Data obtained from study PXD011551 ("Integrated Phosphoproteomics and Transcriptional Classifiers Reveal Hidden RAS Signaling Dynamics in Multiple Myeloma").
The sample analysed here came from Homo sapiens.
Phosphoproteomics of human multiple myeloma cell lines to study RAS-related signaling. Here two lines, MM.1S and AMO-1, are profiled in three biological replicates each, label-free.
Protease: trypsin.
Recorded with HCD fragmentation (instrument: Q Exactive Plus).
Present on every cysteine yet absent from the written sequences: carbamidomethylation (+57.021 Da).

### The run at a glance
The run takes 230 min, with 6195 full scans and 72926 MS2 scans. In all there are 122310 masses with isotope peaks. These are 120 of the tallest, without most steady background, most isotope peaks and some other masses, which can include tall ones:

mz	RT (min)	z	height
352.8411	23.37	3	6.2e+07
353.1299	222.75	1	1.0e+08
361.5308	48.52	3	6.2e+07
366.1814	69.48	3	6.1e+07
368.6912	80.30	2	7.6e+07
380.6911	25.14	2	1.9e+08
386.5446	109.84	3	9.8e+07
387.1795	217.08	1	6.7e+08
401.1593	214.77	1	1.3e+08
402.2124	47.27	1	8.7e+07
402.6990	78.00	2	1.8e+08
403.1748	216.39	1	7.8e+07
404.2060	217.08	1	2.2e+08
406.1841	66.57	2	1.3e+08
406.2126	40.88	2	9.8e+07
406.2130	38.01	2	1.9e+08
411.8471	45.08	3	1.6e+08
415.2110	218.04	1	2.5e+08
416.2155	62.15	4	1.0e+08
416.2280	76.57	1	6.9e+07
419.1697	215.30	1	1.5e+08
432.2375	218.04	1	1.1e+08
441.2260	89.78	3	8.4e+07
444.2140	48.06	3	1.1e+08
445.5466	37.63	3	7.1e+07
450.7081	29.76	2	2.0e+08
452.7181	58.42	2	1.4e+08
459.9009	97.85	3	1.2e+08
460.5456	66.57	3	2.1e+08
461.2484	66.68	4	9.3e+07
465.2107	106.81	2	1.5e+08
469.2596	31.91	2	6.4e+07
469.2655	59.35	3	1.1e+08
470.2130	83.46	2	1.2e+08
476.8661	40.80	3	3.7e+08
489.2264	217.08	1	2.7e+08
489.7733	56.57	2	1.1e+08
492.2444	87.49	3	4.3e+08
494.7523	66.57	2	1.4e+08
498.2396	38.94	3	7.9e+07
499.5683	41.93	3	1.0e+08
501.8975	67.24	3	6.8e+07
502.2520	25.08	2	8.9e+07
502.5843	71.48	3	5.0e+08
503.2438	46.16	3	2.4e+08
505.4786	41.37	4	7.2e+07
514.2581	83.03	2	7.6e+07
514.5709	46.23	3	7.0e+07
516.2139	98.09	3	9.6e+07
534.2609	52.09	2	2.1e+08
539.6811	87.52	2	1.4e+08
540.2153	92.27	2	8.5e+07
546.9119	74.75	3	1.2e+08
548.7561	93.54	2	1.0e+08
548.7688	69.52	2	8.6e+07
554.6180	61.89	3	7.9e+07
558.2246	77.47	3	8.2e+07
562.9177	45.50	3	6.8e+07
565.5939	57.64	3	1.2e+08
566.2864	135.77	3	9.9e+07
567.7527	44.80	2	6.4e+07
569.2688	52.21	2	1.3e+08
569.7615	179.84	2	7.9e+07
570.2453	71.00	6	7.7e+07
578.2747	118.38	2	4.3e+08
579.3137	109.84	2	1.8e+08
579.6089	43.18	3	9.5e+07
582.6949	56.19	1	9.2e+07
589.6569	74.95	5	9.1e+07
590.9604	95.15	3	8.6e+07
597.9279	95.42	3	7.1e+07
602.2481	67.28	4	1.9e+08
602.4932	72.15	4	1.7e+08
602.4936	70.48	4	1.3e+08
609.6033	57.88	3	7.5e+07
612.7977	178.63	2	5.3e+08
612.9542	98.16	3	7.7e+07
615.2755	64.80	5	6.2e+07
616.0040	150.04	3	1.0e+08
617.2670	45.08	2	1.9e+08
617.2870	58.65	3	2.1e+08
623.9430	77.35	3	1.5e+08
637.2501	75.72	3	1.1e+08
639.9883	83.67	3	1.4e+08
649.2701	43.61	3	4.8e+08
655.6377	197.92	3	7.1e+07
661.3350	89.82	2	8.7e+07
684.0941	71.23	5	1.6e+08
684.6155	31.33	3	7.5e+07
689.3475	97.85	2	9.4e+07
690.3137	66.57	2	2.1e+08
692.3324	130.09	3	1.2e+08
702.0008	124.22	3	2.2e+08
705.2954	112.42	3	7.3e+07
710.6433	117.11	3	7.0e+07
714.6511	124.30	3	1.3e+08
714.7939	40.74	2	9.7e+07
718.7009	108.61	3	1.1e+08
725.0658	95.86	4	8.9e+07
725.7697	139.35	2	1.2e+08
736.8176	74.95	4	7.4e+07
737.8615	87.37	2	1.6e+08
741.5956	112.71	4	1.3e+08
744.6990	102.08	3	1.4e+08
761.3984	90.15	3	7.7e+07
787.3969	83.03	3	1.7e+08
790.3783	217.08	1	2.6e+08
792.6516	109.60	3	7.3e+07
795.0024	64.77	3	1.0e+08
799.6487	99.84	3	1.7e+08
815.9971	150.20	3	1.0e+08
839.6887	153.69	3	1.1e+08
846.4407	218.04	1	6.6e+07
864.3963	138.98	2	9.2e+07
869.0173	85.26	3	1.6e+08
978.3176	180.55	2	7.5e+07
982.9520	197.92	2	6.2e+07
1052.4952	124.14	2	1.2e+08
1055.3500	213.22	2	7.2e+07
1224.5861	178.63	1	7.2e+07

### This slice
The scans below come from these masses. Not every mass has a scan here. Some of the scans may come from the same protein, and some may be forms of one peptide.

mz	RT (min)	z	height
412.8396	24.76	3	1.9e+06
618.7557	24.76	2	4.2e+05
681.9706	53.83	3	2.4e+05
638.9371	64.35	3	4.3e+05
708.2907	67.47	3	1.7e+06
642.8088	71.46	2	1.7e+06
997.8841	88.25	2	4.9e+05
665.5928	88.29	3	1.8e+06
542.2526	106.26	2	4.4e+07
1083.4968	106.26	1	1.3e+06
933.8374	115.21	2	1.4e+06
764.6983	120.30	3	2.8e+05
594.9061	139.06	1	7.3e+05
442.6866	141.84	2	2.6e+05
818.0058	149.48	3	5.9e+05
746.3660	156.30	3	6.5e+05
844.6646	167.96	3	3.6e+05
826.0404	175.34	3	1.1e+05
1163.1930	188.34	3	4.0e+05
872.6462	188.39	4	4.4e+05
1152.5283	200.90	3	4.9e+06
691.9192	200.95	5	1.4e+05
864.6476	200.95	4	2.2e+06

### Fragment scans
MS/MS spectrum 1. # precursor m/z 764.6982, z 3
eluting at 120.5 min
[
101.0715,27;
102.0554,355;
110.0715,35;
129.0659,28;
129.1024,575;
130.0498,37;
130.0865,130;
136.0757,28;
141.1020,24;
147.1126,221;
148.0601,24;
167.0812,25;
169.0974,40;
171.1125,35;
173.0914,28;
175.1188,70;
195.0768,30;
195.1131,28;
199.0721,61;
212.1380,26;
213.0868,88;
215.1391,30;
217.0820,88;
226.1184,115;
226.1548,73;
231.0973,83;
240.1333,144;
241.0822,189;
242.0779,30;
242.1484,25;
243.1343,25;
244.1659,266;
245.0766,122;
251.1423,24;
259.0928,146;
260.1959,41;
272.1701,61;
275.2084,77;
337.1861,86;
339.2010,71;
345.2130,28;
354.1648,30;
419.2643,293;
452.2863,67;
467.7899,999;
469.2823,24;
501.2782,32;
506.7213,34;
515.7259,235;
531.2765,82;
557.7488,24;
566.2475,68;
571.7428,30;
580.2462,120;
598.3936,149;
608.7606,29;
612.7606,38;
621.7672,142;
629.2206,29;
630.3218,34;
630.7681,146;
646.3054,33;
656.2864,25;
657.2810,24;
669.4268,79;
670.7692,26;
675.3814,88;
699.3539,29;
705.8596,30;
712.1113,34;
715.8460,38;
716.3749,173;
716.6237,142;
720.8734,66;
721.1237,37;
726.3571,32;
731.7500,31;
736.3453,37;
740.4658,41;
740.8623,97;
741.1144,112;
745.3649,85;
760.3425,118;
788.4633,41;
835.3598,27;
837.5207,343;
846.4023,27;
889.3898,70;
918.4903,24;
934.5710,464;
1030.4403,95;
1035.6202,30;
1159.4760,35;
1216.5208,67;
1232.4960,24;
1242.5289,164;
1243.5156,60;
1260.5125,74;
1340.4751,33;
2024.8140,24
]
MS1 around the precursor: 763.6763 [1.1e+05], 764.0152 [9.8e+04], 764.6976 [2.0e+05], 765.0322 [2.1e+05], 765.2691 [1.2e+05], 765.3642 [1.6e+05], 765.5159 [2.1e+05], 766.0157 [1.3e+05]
Annotation: 467.7899 y(9)^2 | 129.1024 y(1)-H2O | 934.5710 y(9) | 102.0554 imm E | 837.5207 y(8) | 419.2643 y(8)^2 | 515.7259 b(9)-H3PO4^2 | 147.1126 y(1) | 598.3936 y(5) | 630.7681 b(11)-H3PO4^2 | 240.1333 internal PAA | 130.0865 y(1)-NH3 | 580.2462 b(10)-H3PO4^2 | 1030.4403 b(9)-H3PO4 | 337.1861 internal PPAA | 669.4268 y(6) | 339.2010 internal PQL | 452.2863 internal PQLI | 260.1959 y(2) | 740.4658 y(7) | 1159.4760 b(10)-H3PO4 | 630.3218 b(5) | 501.2782 b(4) | 1035.6202 y(10) | 101.0715 imm Q | 846.4023 b(7) | 251.1423 b(4)^2
Match: KRESESES(+79.97)DETPPAAPQLIK (prob. 85%) or KRESES(+79.97)ESDETPPAAPQLIK (prob. 10%)
From: H/ACA ribonucleoprotein complex subunit DKC1 (DKC1, O60832)

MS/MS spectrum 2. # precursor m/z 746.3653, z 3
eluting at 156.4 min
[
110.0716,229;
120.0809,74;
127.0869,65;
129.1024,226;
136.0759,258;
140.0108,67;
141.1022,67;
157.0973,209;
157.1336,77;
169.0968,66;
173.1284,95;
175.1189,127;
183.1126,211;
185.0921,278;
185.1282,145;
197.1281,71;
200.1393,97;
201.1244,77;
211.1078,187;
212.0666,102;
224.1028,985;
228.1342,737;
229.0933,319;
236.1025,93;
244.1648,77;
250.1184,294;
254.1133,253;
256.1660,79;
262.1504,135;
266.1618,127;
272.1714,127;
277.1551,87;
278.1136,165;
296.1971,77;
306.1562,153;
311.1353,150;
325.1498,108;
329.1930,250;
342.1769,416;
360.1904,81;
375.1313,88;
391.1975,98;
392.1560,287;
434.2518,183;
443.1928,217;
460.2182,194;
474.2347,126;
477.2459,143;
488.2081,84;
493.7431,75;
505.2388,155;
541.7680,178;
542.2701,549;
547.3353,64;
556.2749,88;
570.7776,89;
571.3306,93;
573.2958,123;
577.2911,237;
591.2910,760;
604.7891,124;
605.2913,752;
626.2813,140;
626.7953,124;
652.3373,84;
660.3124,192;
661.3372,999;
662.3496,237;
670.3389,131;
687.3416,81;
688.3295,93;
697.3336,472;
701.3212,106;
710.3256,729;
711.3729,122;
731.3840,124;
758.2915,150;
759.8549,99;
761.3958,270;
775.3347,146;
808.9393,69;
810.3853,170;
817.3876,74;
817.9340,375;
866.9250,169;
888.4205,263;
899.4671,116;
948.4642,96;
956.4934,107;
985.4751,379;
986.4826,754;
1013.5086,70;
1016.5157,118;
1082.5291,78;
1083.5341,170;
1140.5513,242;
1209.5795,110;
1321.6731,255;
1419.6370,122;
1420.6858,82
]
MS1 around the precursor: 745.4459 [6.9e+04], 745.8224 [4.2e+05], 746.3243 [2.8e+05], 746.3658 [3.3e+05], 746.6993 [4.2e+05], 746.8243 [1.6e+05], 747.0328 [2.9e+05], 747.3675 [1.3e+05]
Annotation: 661.3372 y(12)-H3PO4^2 | 591.2910 y(5) | 228.1342 b(2) | 710.3256 y(12)^2 | 342.1769 b(3) | 817.9340 y(15)-H3PO4^2 | 229.0933 internal NN | 250.1184 internal NY-CO | 392.1560 internal NNY | 761.3958 y(14)-H3PO4^2 | 888.4205 y(8)-H3PO4 | 136.0759 imm Y | 1321.6731 y(12)-H3PO4 | 577.2911 y(10)-H3PO4^2 | 110.0716 imm H | 183.1126 internal TV-H2O | 660.3124 y(6)-H3PO4 | 211.1078 b(2)-NH3 | 434.2518 internal PAHK | 810.3853 y(14)^2 | 866.9250 y(15)^2 | 278.1136 internal NY | 505.2388 b(4) | 306.1562 internal PAH | 758.2915 y(6) | 775.3347 y(7)-H3PO4 | 477.2459 a(4) | 626.2813 y(10)^2 | 262.1504 y(2) | 175.1189 y(1) | 266.1618 internal HK | 1419.6370 y(12) | 1016.5157 y(9)-H3PO4 | 899.4671 y(16)-H3PO4^2 | 325.1498 b(3)-NH3 | 956.4934 y(17)-H3PO4^2 | 701.3212 y(12)-H2O^2 | 759.8549 y(13)^2 | 391.1975 internal NYL | 200.1393 a(2) | 948.4642 y(16)^2 | 173.1284 internal TV-CO | 277.1551 internal YL | 201.1244 internal TV | 197.1281 internal VP | 1013.5086 y(18)-H3PO4^2 | 141.1022 internal PA-CO | 169.0968 internal PA | 547.3353 internal PAHKL
Match: INNYLTVPAHKLDS(+79.97)PTMSR (prob. 99%)
From: Sodium/hydrogen exchanger 1 (SLC9A1, P19634)

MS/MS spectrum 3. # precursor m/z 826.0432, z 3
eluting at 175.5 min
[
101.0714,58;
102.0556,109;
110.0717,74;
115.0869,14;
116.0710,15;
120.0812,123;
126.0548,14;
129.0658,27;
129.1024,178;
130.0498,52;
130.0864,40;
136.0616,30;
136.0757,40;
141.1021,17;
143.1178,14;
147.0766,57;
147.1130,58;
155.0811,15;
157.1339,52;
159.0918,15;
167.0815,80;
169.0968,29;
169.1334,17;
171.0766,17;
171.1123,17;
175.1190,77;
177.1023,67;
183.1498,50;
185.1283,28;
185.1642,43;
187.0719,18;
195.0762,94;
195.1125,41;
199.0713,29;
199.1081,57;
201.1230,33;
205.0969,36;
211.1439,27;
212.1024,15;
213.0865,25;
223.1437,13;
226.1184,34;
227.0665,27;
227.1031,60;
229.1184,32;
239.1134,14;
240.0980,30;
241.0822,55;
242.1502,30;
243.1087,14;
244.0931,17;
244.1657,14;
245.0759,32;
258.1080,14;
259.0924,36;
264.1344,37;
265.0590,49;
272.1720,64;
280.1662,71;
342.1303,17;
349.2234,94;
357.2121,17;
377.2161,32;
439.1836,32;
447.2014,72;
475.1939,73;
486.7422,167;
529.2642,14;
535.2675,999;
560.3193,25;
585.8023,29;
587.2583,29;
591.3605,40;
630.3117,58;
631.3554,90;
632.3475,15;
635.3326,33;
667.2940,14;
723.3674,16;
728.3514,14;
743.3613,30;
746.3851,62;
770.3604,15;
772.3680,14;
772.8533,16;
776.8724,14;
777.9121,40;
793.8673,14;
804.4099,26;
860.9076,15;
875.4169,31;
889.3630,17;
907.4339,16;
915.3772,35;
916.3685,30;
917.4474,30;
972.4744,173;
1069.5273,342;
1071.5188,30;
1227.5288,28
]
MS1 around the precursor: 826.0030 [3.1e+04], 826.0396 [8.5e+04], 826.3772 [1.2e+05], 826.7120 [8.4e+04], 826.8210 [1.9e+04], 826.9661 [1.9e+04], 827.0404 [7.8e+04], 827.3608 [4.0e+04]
Annotation: 535.2675 y(11)^2 | 1069.5273 y(11) | 972.4744 y(10) | 486.7422 y(10)^2 | 102.0556 imm E | 631.3554 y(7) | 175.1190 y(1) | 475.1939 internal PS(+79.97)PL | 746.3851 y(8) | 227.1031 internal PE | 101.0714 imm Q | 199.1081 internal PE-CO | 157.1339 a(2) | 183.1498 internal PL-CO | 265.0590 internal PS(+79.97) | 195.1125 internal PP | 915.3772 b(8)-H2O | 439.1836 internal PPED | 245.0759 internal ED | 875.4169 y(9) | 242.1502 internal LQ | 916.3685 b(8)-NH3 | 587.2583 b(5) | 185.1283 b(2) | 129.0658 internal AG | 211.1439 internal PL | 227.0665 internal ED-H2O | 560.3193 y(6) | 187.0719 internal DA | 171.1123 internal GL | 244.0931 internal DAG | 342.1303 internal PED | 723.3674 y(15)-H3PO4^2 | 143.1178 internal GL-CO | 772.3680 y(15)^2 | 243.1087 internal QN
Match: ALQNCCSVPS(+79.97)PLPPEDAGTGGLR (prob. 90%)
From: Phostensin (PPP1R18, Q6NYC8)

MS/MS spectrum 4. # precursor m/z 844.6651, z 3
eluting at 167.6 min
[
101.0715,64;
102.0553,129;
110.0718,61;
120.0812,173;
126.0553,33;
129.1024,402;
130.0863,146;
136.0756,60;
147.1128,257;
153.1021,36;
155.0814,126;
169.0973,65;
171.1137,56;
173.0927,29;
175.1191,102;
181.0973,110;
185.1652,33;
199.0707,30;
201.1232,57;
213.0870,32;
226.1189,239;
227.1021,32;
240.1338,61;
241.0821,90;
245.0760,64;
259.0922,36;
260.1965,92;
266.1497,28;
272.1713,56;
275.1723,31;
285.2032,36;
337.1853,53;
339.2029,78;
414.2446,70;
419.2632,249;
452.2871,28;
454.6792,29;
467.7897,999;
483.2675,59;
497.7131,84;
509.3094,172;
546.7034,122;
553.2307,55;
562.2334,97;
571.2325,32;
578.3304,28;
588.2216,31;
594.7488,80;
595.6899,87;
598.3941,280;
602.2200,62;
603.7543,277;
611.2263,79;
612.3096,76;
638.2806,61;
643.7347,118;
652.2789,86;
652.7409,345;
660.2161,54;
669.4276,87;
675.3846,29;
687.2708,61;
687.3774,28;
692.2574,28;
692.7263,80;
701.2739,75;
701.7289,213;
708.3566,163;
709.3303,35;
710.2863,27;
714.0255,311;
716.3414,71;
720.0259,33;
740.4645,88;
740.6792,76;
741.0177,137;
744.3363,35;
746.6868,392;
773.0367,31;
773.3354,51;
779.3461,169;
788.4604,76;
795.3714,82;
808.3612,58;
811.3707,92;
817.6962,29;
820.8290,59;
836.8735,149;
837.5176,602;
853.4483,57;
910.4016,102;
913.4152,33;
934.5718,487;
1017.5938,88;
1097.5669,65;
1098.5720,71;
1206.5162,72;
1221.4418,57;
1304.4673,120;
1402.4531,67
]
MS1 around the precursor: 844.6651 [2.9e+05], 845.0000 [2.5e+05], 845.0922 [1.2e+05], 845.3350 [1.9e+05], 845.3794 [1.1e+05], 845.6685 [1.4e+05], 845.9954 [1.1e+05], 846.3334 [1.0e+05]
Compared with scan 1, the neutral mass is about 239.90 Da heavier. Recurring here: that scan's y(2), y(5), y(6), y(7), y(8), y(8)^2, y(9) and y(9)^2.
Annotation: 467.7897 y(9)^2 | 837.5176 y(8) | 934.5718 y(9) | 129.1024 y(1)-H2O | 598.3941 y(5) | 147.1128 y(1) | 419.2632 y(8)^2 | 509.3094 y(10)-H3PO4^2 | 130.0863 y(1)-NH3 | 102.0553 imm E | 260.1965 y(2) | 740.4645 y(7) | 595.6899 b(9)-H3PO4^2 | 669.4276 y(6) | 339.2029 internal PQL | 612.3096 b(5)-H3PO4 | 1098.5720 y(10)-H2O M+1 | 414.2446 b(3) | 1097.5669 y(10)-H2O | 101.0715 imm Q | 240.1338 internal PAA | 483.2675 b(4)-H3PO4 | 660.2161 b(10)-H3PO4^2 | 337.1853 internal PPAA | 285.2032 b(2) | 454.6792 b(7)-H3PO4^2 | 578.3304 internal PAAPQL | 266.1497 internal PPA | 452.2871 internal PQLI | 710.2863 b(5)
Match: KRES(+79.97)ES(+79.97)ES(+79.97)DET(+79.97)PPAAPQLIK (prob. 95%)
From: H/ACA ribonucleoprotein complex subunit DKC1 (DKC1, O60832)

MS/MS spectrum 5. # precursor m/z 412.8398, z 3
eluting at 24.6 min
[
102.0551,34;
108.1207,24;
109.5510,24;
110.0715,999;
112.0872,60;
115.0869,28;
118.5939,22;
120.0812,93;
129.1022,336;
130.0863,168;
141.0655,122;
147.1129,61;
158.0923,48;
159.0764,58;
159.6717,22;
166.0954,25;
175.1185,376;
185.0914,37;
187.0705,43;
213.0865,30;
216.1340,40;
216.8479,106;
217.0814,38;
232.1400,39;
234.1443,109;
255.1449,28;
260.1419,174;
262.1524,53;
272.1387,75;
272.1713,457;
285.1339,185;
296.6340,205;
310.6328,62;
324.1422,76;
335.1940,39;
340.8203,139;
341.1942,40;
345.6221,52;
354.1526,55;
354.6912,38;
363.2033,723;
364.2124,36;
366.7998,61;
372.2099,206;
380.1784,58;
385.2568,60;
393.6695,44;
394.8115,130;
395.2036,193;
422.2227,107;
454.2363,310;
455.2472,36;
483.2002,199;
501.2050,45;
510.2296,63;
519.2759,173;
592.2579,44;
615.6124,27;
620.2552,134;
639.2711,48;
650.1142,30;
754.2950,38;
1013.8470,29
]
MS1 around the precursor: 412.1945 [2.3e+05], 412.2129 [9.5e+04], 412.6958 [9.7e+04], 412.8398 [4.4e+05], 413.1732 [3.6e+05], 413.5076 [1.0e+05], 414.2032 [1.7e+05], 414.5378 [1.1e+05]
Annotation: 110.0715 imm H | 129.1022 y(1)-H2O | 483.2002 b(4)-H3PO4 | 285.1339 b(2) | 260.1419 y(5)^2 | 519.2759 y(5) | 130.0863 y(1)-NH3 | 620.2552 b(5)-H3PO4 | 234.1443 y(2) | 422.2227 y(4) | 120.0812 imm F | 310.6328 b(5)-H3PO4^2 | 147.1129 y(1) | 380.1784 prec-H3PO4^3 | 354.1526 b(3)-H3PO4 | 216.1340 y(2)-H2O | 335.1940 y(3) | 102.0551 imm E
Match: HFS(+79.97)EHPSTSK (prob. 99%)
From: 17S U2 SnRNP complex component HTATSF1 (HTATSF1, O43719)

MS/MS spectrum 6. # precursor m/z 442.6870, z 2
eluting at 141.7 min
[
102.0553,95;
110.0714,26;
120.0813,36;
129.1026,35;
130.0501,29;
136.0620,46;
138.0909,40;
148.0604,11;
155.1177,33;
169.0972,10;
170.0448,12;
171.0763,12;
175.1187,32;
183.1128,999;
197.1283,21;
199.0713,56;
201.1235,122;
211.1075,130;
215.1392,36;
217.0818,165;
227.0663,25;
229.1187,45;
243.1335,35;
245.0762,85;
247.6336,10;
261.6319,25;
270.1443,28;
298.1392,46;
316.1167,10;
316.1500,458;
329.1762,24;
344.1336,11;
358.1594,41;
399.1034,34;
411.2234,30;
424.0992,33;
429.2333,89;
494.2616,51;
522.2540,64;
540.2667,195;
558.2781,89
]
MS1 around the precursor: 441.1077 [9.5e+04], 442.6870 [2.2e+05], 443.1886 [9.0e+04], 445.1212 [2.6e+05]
Annotation: 316.1500 y(3)-H3PO4 | 217.0818 y(2)-H3PO4 | 211.1075 b(2)-H2O | 201.1235 a(2) | 102.0553 a(1) | 429.2333 y(4)-H3PO4 | 558.2781 y(5)-H3PO4 | 229.1187 b(2) | 358.1594 b(3) | 130.0501 y(1)-H2O | 148.0604 y(1)
Match: EVELVS(+79.97)E (prob. 99%)
From: H/ACA ribonucleoprotein complex subunit DKC1 (DKC1, O60832)

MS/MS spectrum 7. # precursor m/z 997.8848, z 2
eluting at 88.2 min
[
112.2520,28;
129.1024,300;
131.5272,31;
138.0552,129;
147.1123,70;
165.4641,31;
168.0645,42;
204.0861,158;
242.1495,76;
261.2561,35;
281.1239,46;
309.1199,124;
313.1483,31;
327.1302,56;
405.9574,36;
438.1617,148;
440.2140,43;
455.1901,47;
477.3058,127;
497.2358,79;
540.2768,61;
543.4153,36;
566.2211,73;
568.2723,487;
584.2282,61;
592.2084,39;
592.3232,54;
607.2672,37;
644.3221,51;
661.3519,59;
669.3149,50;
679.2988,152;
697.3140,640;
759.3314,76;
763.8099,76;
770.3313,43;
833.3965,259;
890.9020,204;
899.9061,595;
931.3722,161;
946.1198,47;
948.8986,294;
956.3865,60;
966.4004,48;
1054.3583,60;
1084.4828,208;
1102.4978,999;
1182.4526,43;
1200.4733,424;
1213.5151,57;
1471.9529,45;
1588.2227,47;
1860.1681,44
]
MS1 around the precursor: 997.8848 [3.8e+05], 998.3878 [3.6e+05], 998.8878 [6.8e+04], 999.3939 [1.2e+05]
Annotation: 1102.4978 y(11)-H3PO4 | 697.3140 b(8)-H3PO4 | 568.2723 b(7)-H3PO4 | 1200.4733 y(11) | 129.1024 y(1)-H2O | 948.8986 prec-H3PO4^2 | 833.3965 y(8)-H3PO4 | 931.3722 y(8) | 477.3058 y(4) | 497.2358 b(6)-H3PO4 | 242.1495 b(3) | 759.3314 y(6) | 763.8099 y(15)-H3PO4^2 | 147.1123 y(1) | 661.3519 y(6)-H3PO4 | 327.1302 internal PGDG | 592.3232 y(5) | 440.2140 b(5)-H3PO4 | 1182.4526 y(11)-H2O
Match: AGLES(+79.97)GAEPGDGDS(+79.97)DTTKK (prob. 98%)
From: H/ACA ribonucleoprotein complex subunit DKC1 (DKC1, O60832)

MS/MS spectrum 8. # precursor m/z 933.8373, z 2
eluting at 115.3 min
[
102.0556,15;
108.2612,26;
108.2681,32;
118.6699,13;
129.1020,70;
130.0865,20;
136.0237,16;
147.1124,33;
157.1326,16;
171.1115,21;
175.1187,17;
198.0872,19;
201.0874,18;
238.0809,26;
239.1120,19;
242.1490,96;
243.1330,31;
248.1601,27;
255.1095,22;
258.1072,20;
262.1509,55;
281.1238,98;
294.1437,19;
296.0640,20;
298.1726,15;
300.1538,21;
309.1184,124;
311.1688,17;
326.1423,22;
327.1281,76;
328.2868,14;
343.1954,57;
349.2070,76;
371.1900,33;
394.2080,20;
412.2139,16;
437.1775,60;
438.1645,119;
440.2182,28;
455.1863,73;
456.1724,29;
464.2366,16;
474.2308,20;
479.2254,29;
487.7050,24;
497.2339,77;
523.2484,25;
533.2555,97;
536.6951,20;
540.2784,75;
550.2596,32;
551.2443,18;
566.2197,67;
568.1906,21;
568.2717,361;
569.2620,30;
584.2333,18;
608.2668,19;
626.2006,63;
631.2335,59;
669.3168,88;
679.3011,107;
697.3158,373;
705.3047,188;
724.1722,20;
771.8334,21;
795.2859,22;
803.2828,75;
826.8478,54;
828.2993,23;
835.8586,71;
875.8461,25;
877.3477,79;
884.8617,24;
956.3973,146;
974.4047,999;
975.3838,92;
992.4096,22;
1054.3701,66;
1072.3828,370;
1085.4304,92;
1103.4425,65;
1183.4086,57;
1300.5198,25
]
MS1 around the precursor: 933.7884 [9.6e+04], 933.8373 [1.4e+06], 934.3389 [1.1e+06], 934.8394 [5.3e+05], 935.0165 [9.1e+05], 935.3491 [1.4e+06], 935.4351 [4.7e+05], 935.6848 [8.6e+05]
Against scan 7, this peptide measures about 128.10 Da lighter. Recurring here: scan 7's b(3) and y(1). Shifted by that mass: scan 7's y(4) to 349.2070 (y(3) here), y(5) to 464.2366 (y(4) here), y(6) to 631.2335 (y(5) here), y(8) to 803.2828 (y(7) here), y(11) to 1072.3828 (y(10) here).
Annotation: 974.4047 y(10)-H3PO4 | 697.3158 b(8)-H3PO4 | 1072.3828 y(10) | 568.2717 b(7)-H3PO4 | 705.3047 y(7)-H3PO4 | 533.2555 y(5)-H3PO4 | 242.1490 b(3) | 877.3477 y(9)-H3PO4 | 497.2339 b(6)-H3PO4 | 327.1281 internal PGDG | 349.2070 y(3) | 803.2828 y(7) | 129.1020 y(1)-H2O | 1054.3701 y(10)-H2O | 1103.4425 y(11)-H3PO4 | 631.2335 y(5) | 343.1954 a(4) | 1183.4086 y(11)-H2O | 147.1124 y(1) | 371.1900 b(4) | 243.1330 internal LE | 440.2182 b(5)-H3PO4 | 248.1601 y(2) | 487.7050 y(10)-H3PO4^2 | 795.2859 b(8) | 171.1115 internal GL | 300.1538 internal GLE | 296.0640 internal S(+79.97)GA | 536.6951 y(10)^2 | 258.1072 internal GAE | 130.0865 y(1)-NH3 | 201.0874 internal AE | 464.2366 y(4) | 102.0556 imm E
Match: AGLES(+79.97)GAEPGDGDS(+79.97)DTTK (prob. 99%)
From: H/ACA ribonucleoprotein complex subunit DKC1 (DKC1, O60832)

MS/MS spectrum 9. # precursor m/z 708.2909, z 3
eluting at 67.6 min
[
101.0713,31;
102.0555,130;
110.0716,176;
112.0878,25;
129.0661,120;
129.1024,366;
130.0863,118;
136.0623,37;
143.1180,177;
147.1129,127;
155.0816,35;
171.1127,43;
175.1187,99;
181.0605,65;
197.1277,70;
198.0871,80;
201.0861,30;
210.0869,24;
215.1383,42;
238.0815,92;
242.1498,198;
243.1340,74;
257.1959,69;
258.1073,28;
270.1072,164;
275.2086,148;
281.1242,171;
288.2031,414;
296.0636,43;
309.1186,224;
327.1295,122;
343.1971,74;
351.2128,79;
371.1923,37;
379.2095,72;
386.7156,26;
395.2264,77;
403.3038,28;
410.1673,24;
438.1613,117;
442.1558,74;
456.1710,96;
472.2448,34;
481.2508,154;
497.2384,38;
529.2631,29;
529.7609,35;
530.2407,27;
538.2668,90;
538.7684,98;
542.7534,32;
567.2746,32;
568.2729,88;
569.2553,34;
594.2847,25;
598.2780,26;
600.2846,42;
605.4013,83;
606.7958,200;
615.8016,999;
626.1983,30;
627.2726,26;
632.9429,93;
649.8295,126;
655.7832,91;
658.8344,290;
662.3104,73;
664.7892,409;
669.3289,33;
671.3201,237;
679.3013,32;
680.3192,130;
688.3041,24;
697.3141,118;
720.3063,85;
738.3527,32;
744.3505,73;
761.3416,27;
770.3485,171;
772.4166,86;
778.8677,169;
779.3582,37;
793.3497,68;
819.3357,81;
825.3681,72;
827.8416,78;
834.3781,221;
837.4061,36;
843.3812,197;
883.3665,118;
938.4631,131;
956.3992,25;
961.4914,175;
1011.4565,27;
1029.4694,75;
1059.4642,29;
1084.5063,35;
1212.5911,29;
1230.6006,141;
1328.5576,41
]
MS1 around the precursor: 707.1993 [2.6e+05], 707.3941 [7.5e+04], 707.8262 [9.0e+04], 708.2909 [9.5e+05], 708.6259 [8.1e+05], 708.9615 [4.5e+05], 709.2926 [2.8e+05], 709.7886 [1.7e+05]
Compared with scan 7, the neutral mass is about 128.10 Da heavier. Shared peaks include scan 7's b(3) and y(1). Moved by the same mass: scan 7's y(4) to 605.4013 (y(5) here), y(8) to 1059.4642 (y(9) here).
Annotation: 615.8016 y(12)-H3PO4^2 | 664.7892 y(12)^2 | 129.1024 y(1)-H2O | 242.1498 b(3) | 961.4914 y(9)-H3PO4 | 270.1072 internal PGD | 481.2508 y(9)-H3PO4^2 | 275.2086 y(2) | 1230.6006 y(12)-H3PO4 | 102.0555 imm E | 680.3192 y(13)-H3PO4^2 | 147.1129 y(1) | 327.1295 internal PGDG | 129.0661 b(2) | 697.3141 b(8)-H3PO4 | 130.0863 y(1)-NH3 | 538.7684 y(10)-H3PO4^2 | 655.7832 y(12)-H2O^2 | 568.2729 b(7)-H3PO4 | 720.3063 y(13)-H2O^2 | 605.4013 y(5) | 395.2264 y(7)-H3PO4^2 | 343.1971 a(4) | 442.1558 internal PGDGD | 744.3505 y(15)-H3PO4^2 | 257.1959 y(2)-H2O | 793.3497 y(15)^2 | 296.0636 internal S(+79.97)GA | 497.2384 b(6)-H3PO4 | 371.1923 b(4) | 567.2746 y(11)-H3PO4^2 | 101.0713 a(2) | 1059.4642 y(9) | 258.1073 internal GAE | 403.3038 y(3) | 530.2407 y(9)^2
Match: AGLES(+79.97)GAEPGDGDS(+79.97)DTTKKK (prob. 98%)
From: H/ACA ribonucleoprotein complex subunit DKC1 (DKC1, O60832)

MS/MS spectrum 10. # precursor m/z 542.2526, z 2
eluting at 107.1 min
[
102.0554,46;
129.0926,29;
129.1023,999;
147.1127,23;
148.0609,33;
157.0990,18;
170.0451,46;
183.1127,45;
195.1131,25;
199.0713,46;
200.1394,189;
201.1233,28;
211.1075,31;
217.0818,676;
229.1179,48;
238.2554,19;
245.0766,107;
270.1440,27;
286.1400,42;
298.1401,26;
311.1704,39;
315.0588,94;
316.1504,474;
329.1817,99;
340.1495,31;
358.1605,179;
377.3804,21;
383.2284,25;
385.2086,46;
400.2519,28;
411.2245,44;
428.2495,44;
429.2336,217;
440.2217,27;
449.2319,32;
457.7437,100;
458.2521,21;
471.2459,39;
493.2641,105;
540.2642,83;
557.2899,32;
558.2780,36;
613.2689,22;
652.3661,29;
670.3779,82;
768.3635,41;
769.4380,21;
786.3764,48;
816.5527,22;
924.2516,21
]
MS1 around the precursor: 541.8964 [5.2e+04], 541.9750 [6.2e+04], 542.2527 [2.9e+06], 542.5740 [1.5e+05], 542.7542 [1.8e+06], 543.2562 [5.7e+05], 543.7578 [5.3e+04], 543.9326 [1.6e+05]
Compared with scan 6, the neutral mass is about 199.13 Da heavier. Shared peaks include that scan's y(1). Moved by the same mass: that scan's b(2) to 428.2495 (b(4) here), b(3) to 557.2899 (b(5) here).
Annotation: 217.0818 y(2)-H3PO4 | 316.1504 y(3)-H3PO4 | 429.2336 y(4)-H3PO4 | 200.1394 b(2) | 358.1605 internal EVE | 493.2641 prec-H3PO4^2 | 457.7437 y(8)-H3PO4^2 | 329.1817 b(3) | 315.0588 y(2) | 540.2642 b(5)-NH3 | 670.3779 b(6) | 229.1179 internal EV | 102.0554 imm E | 183.1127 b(2)-NH3 | 411.2245 b(4)-NH3 | 428.2495 b(4) | 471.2459 internal EVEL | 311.1704 b(3)-H2O | 558.2780 y(5)-H3PO4 | 148.0609 y(1) | 557.2899 b(5) | 211.1075 internal EV-H2O | 340.1495 internal EVE-H2O | 652.3661 b(6)-H2O | 201.1233 internal EV-CO | 270.1440 b(5)-H2O^2 | 769.4380 b(7)
Match: AKEVELVS(+79.97)E (prob. 99%)
From: H/ACA ribonucleoprotein complex subunit DKC1 (DKC1, O60832)

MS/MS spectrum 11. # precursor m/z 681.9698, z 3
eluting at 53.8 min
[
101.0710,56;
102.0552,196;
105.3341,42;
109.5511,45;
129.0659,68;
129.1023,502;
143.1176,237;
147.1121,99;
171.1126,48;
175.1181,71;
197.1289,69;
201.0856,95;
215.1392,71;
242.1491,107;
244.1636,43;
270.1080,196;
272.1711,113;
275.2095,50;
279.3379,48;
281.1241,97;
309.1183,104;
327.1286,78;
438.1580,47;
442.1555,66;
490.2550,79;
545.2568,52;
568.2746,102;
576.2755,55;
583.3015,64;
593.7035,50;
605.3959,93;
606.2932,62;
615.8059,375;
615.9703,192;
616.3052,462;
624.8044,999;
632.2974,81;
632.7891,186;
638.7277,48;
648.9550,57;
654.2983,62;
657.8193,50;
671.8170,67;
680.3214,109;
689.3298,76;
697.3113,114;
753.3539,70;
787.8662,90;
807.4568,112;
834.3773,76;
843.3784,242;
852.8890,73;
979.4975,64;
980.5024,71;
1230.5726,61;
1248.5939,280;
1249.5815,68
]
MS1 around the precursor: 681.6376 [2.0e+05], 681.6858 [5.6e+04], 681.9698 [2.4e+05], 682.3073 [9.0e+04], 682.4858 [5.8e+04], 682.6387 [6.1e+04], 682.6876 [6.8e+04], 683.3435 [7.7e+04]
Annotation: 624.8044 y(12)^2 | 129.1023 y(1)-H2O | 616.3052 y(12)-H2O^2 M+1 | 615.8059 y(12)-H2O^2 | 1248.5939 y(12) | 143.1176 internal GL-CO | 270.1080 internal PGD | 102.0552 imm E | 697.3113 b(8)-H3PO4 | 807.4568 y(7) | 680.3214 y(13)-H2O^2 | 242.1491 b(3) | 568.2746 b(7)-H3PO4 | 147.1121 y(1) | 201.0856 internal AE | 605.3959 y(5) | 787.8662 y(16)-H3PO4^2 | 490.2550 y(9)^2 | 327.1286 internal PGDG | 689.3298 y(13)^2 | 980.5024 y(9) M+1 | 753.3539 y(15)^2 | 129.0659 b(2) | 442.1555 internal PGDGD | 979.4975 y(9) | 1230.5726 y(12)-H2O | 101.0710 a(2) | 576.2755 y(11)^2 | 275.2095 y(2) | 171.1126 internal GL | 244.1636 y(4)-NH3^2
Match: AGLES(+79.97)GAEPGDGDSDTTKKK isolated at M+1 (prob. 99%)
From: H/ACA ribonucleoprotein complex subunit DKC1 (DKC1, O60832)

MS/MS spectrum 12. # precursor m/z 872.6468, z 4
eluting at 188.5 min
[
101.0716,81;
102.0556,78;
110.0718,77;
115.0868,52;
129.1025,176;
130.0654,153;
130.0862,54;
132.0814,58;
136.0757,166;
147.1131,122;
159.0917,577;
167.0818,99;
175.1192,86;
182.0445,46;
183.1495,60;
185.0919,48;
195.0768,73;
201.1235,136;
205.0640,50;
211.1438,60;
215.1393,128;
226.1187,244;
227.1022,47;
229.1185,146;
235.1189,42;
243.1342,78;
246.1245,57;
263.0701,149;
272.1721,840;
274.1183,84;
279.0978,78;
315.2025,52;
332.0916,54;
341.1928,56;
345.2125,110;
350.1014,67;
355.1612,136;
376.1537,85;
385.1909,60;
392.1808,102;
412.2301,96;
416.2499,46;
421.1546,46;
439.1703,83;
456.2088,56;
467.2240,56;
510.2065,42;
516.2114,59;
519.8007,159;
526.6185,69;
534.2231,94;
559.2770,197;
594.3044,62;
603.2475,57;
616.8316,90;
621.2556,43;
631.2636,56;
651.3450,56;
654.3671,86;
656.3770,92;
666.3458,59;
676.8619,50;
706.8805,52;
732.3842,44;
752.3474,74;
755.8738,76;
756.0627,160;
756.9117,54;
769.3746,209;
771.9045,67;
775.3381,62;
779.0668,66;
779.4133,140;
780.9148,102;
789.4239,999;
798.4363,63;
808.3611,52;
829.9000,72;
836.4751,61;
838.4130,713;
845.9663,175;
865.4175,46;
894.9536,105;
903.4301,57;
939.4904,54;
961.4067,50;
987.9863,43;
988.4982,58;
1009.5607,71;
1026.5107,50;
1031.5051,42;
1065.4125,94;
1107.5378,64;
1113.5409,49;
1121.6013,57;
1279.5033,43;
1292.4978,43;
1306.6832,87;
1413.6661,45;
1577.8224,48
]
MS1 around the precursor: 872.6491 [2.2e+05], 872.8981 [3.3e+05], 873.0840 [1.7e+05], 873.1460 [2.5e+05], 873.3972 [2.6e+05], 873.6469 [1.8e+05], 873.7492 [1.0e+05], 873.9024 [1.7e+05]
Annotation: 789.4239 y(14)-H3PO4^2 | 272.1721 y(2) | 838.4130 y(14)^2 | 159.0917 imm W | 226.1187 internal PQ | 559.2770 y(14)^3 | 845.9663 y(15)-H3PO4^2 | 263.0701 internal DM(+15.99) | 229.1185 b(2) | 201.1235 a(2) | 355.1612 internal PQE | 215.1393 internal TL | 894.9536 y(15)^2 | 412.2301 y(4)-H3PO4 | 1065.4125 b(10) | 534.2231 b(5) | 654.3671 y(6)-H3PO4 | 175.1192 y(1) | 376.1537 b(3) | 274.1183 internal SW | 439.1703 y(3) | 101.0716 imm Q | 102.0556 imm E | 752.3474 y(6) | 829.9000 y(14)-NH3^2 | 1009.5607 y(9)-H3PO4 | 350.1014 internal DM(+15.99)S | 1107.5378 y(9) | 211.1438 internal IP | 183.1495 internal IP-CO | 516.2114 b(5)-H2O | 603.2475 b(6)-H2O | 246.1245 internal SW-CO | 456.2088 internal PQET | 341.1928 y(3)-H3PO4 | 332.0916 internal DM(+15.99)S-H2O | 676.8619 y(12)-H3PO4^2 | 205.0640 internal M(+15.99)G | 421.1546 internal M(+15.99)SW | 621.2556 b(6) | 1279.5033 b(12) | 987.9863 y(16)^2 | 510.2065 y(4) | 1031.5051 y(17)^2
Match: VEM(+15.99)GTSSQNDVDM(+15.99)SWIPQETLNQINKAS(+79.97)PR (prob. 99%)
From: Translocon-associated protein subunit alpha (SSR1, P43307)

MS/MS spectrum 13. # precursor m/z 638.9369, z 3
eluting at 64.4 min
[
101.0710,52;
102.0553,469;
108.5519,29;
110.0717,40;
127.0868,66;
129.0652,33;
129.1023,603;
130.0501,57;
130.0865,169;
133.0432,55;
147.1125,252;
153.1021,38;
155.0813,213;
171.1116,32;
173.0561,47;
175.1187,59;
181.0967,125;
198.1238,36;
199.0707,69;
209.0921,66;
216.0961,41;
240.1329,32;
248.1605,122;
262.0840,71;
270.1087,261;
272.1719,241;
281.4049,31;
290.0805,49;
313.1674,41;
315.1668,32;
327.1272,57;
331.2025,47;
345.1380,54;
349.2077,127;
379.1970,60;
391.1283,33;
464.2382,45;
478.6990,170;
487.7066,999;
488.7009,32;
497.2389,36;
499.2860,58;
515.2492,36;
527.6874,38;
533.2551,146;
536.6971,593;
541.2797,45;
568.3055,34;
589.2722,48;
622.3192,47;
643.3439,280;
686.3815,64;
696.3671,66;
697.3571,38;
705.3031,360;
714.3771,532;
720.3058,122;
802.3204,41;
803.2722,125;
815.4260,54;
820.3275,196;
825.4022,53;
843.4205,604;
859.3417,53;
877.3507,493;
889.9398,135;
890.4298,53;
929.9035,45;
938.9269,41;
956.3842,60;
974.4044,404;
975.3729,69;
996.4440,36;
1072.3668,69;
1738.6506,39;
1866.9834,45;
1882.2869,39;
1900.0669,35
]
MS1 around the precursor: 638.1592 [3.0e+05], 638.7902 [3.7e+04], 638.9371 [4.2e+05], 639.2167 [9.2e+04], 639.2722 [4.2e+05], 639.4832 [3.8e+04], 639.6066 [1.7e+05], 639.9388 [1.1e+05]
Compared with scan 8, this peptide measures about 48.13 Da heavier. Recurring here: scan 8's y(1), y(2), y(3), y(4), y(7) and y(10)^2. Moved by the same mass: scan 8's b(8) to 843.4205 (b(9) here).
Annotation: 487.7066 y(10)-H3PO4^2 | 843.4205 b(9) | 129.1023 y(1)-H2O | 536.6971 y(10)^2 | 714.3771 b(8) | 877.3507 y(9)-H3PO4 | 102.0553 imm E | 974.4044 y(10)-H3PO4 | 705.3031 y(7)-H3PO4 | 643.3439 b(7) | 270.1087 internal PGD | 147.1125 y(1) | 155.0813 internal PG | 820.3275 y(8)-H3PO4 | 130.0865 y(1)-NH3 | 533.2551 y(5)-H3PO4 | 349.2077 y(3) | 803.2722 y(7) | 248.1605 y(2) | 127.0868 internal PG-CO | 696.3671 b(8)-H2O | 686.3815 a(8) | 499.2860 b(5) | 327.1272 internal PGDG | 345.1380 internal ESGA | 815.4260 a(9) | 825.4022 b(9)-H2O | 101.0710 internal AG-CO | 173.0561 internal GD | 464.2382 y(4) | 313.1674 b(7)-H2O^2 | 216.0961 internal SGA | 527.6874 y(10)-H2O^2 | 697.3571 b(8)-NH3 | 568.3055 b(6)-H2O | 129.0652 internal AG | 240.1329 b(3)-NH3 | 171.1116 internal GL
Match: KAGLESGAEPGDGDS(+79.97)DTTK (prob. 99%)
From: H/ACA ribonucleoprotein complex subunit DKC1 (DKC1, O60832)

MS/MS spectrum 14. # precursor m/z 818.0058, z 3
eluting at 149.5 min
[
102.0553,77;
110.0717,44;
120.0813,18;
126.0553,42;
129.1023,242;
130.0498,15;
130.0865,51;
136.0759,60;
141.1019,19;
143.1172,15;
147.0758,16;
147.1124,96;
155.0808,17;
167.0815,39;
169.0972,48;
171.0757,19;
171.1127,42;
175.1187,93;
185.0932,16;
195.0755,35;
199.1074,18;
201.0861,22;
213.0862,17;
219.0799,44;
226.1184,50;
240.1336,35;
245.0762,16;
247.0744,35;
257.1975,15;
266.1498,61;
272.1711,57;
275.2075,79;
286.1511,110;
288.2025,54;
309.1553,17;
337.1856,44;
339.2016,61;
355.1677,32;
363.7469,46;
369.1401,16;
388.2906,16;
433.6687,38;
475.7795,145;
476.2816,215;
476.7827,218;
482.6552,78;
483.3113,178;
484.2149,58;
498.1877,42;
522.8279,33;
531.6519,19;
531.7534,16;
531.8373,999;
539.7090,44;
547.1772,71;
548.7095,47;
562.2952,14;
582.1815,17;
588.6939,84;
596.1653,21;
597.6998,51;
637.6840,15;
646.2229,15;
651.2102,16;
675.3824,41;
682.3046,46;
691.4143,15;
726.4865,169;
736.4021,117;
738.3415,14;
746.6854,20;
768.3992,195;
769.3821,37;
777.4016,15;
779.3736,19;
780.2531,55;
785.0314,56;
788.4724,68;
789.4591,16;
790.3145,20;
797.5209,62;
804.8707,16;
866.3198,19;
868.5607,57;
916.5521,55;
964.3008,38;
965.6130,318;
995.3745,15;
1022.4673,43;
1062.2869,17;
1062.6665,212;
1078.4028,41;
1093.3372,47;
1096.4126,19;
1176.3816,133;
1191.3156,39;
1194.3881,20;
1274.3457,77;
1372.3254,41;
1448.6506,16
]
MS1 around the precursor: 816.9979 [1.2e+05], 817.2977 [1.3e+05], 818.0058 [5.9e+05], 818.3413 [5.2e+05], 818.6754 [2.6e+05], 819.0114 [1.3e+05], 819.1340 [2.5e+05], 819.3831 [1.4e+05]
Annotation: 531.8373 y(10)^2 | 965.6130 y(9) | 129.1023 y(1)-H2O | 1062.6665 y(10) | 483.3113 y(9)^2 | 726.4865 y(6) | 286.1511 b(2) | 147.1124 y(1) | 275.2075 y(2) | 102.0553 imm E | 797.5209 y(7) | 266.1498 internal PPA | 339.2016 internal PQL | 484.2149 b(4)-H3PO4 | 868.5607 y(8) | 780.2531 b(6)-H3PO4 | 130.0865 y(1)-NH3 | 226.1184 internal PQ | 169.0972 internal PA | 363.7469 y(6)^2 | 337.1856 internal PPAA | 171.1127 internal TP-CO | 1372.3254 b(10)-H2O | 1191.3156 b(9)-H3PO4 | 240.1336 internal PAA | 355.1677 b(3)-H3PO4 | 596.1653 b(9)-H3PO4^2 | 779.3736 y(14)-NH3^2 | 141.1019 internal PA-CO | 199.1074 internal TP | 1062.2869 b(8)-H3PO4 | 245.0762 internal DE | 388.2906 y(3) | 651.2102 b(5)-H3PO4 | 257.1975 y(2)-H2O | 562.2952 internal PPAAPQ
Match: RES(+79.97)ES(+79.97)ES(+79.97)DETPPAAPQLIKK (prob. 95%)
From: H/ACA ribonucleoprotein complex subunit DKC1 (DKC1, O60832)

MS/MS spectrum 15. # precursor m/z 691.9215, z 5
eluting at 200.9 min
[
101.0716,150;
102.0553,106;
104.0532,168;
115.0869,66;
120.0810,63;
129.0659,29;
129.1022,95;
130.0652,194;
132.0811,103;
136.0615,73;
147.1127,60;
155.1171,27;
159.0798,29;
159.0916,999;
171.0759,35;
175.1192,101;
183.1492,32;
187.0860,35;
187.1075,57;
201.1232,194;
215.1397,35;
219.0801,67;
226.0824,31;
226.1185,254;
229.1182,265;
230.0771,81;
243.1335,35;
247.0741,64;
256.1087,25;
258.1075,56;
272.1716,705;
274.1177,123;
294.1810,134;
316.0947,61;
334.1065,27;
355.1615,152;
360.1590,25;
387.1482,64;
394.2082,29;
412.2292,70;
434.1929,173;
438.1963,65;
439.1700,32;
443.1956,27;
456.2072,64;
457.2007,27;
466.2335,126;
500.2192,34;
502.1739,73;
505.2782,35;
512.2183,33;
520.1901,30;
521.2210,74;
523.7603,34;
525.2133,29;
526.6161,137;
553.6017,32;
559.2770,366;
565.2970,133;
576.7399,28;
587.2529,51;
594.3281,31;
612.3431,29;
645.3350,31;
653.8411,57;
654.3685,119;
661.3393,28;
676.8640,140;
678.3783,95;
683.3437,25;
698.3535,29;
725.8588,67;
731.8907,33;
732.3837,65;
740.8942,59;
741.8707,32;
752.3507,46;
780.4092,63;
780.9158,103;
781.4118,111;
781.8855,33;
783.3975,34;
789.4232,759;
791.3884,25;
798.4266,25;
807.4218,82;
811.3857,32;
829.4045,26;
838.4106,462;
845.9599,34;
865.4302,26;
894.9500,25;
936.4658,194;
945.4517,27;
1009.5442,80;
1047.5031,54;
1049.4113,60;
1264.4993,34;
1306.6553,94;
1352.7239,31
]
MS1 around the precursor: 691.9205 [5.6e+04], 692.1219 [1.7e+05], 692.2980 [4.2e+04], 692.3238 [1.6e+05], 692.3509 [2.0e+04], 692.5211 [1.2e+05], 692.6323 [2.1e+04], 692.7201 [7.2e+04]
Relative to scan 12, this peptide measures about 31.99 Da lighter. Shared peaks include scan 12's b(2), y(1), y(2), y(3), y(6), y(14)^2, y(14)^3 and y(15)^2.
Annotation: 159.0916 imm W | 789.4232 y(14)-H3PO4^2 | 272.1716 y(2) | 838.4106 y(14)^2 | 559.2770 y(14)^3 | 229.1182 b(2) | 226.1185 internal PQ | 201.1232 a(2) | 104.0532 imm M | 355.1615 internal PQE | 101.0716 imm Q | 676.8640 y(12)-H3PO4^2 | 274.1177 internal SW | 654.3685 y(6)-H3PO4 | 102.0553 imm E | 175.1192 y(1) | 230.0771 internal ND | 412.2292 y(4)-H3PO4 | 219.0801 internal MS | 725.8588 y(12)^2 | 456.2072 internal PQET | 247.0741 internal DM | 316.0947 internal DMS-H2O | 1049.4113 b(10) | 740.8942 y(13)-H3PO4^2 | 258.1075 internal QE | 587.2529 b(6)-H2O | 752.3507 y(6) | 505.2782 y(9)-H3PO4^2 | 215.1397 internal TL | 500.2192 b(5)-H2O | 845.9599 y(15)-H3PO4^2 | 439.1700 y(3) | 1352.7239 y(12)-H3PO4 | 520.1901 internal DMSW | 612.3431 y(11)-H3PO4^2 | 661.3393 y(11)^2 | 334.1065 internal DMS | 457.2007 internal QNDV | 829.4045 y(14)-H2O^2 | 865.4302 y(7) | 360.1590 b(3) | 256.1087 internal SW-H2O | 894.9500 y(15)^2
Match: VEMGTSSQNDVDMSWIPQETLNQINKAS(+79.97)PR (prob. 99%)
From: Translocon-associated protein subunit alpha (SSR1, P43307)

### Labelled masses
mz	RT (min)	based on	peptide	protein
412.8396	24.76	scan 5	HFS(+79.97)EHPSTSK	HTATSF1
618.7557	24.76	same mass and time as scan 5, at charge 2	HFS(+79.97)EHPSTSK	HTATSF1
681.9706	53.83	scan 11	AGLES(+79.97)GAEPGDGDSDTTKKK isolated at M+1	DKC1
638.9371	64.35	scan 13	KAGLESGAEPGDGDS(+79.97)DTTK	DKC1
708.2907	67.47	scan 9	AGLES(+79.97)GAEPGDGDS(+79.97)DTTKKK	DKC1
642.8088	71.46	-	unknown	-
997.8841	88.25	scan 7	AGLES(+79.97)GAEPGDGDS(+79.97)DTTKK	DKC1
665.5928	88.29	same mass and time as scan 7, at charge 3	AGLES(+79.97)GAEPGDGDS(+79.97)DTTKK	DKC1
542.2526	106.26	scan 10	AKEVELVS(+79.97)E	DKC1
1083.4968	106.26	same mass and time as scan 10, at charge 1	AKEVELVS(+79.97)E	DKC1
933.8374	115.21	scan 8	AGLES(+79.97)GAEPGDGDS(+79.97)DTTK	DKC1
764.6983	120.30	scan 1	KRESESES(+79.97)DETPPAAPQLIK (site uncertain)	DKC1
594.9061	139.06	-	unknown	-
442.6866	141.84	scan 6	EVELVS(+79.97)E	DKC1
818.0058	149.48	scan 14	RES(+79.97)ES(+79.97)ES(+79.97)DETPPAAPQLIKK	DKC1
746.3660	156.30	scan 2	INNYLTVPAHKLDS(+79.97)PTMSR	SLC9A1
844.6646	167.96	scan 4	KRES(+79.97)ES(+79.97)ES(+79.97)DET(+79.97)PPAAPQLIK	DKC1
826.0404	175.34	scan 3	ALQNCCSVPS(+79.97)PLPPEDAGTGGLR	PPP1R18
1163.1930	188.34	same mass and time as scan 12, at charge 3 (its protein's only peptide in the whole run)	VEM(+15.99)GTSSQNDVDM(+15.99)SWIPQETLNQINKAS(+79.97)PR	SSR1 (rests on one peptide)
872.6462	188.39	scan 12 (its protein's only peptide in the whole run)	VEM(+15.99)GTSSQNDVDM(+15.99)SWIPQETLNQINKAS(+79.97)PR	SSR1 (rests on one peptide)
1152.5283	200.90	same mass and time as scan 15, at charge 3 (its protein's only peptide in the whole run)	VEMGTSSQNDVDMSWIPQETLNQINKAS(+79.97)PR	SSR1 (rests on one peptide)
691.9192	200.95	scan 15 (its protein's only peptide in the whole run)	VEMGTSSQNDVDMSWIPQETLNQINKAS(+79.97)PR	SSR1 (rests on one peptide)
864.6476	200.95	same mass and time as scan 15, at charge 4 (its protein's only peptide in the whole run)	VEMGTSSQNDVDMSWIPQETLNQINKAS(+79.97)PR	SSR1 (rests on one peptide)

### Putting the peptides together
- Scans 1, 4, 6, 7, 8, 9, 10, 11, 13 and 14: 8 peptides of H/ACA ribonucleoprotein complex subunit DKC1 (DKC1, O60832). These scans cover residues 448-468, 480-500 and 506-514 of its 514 residues.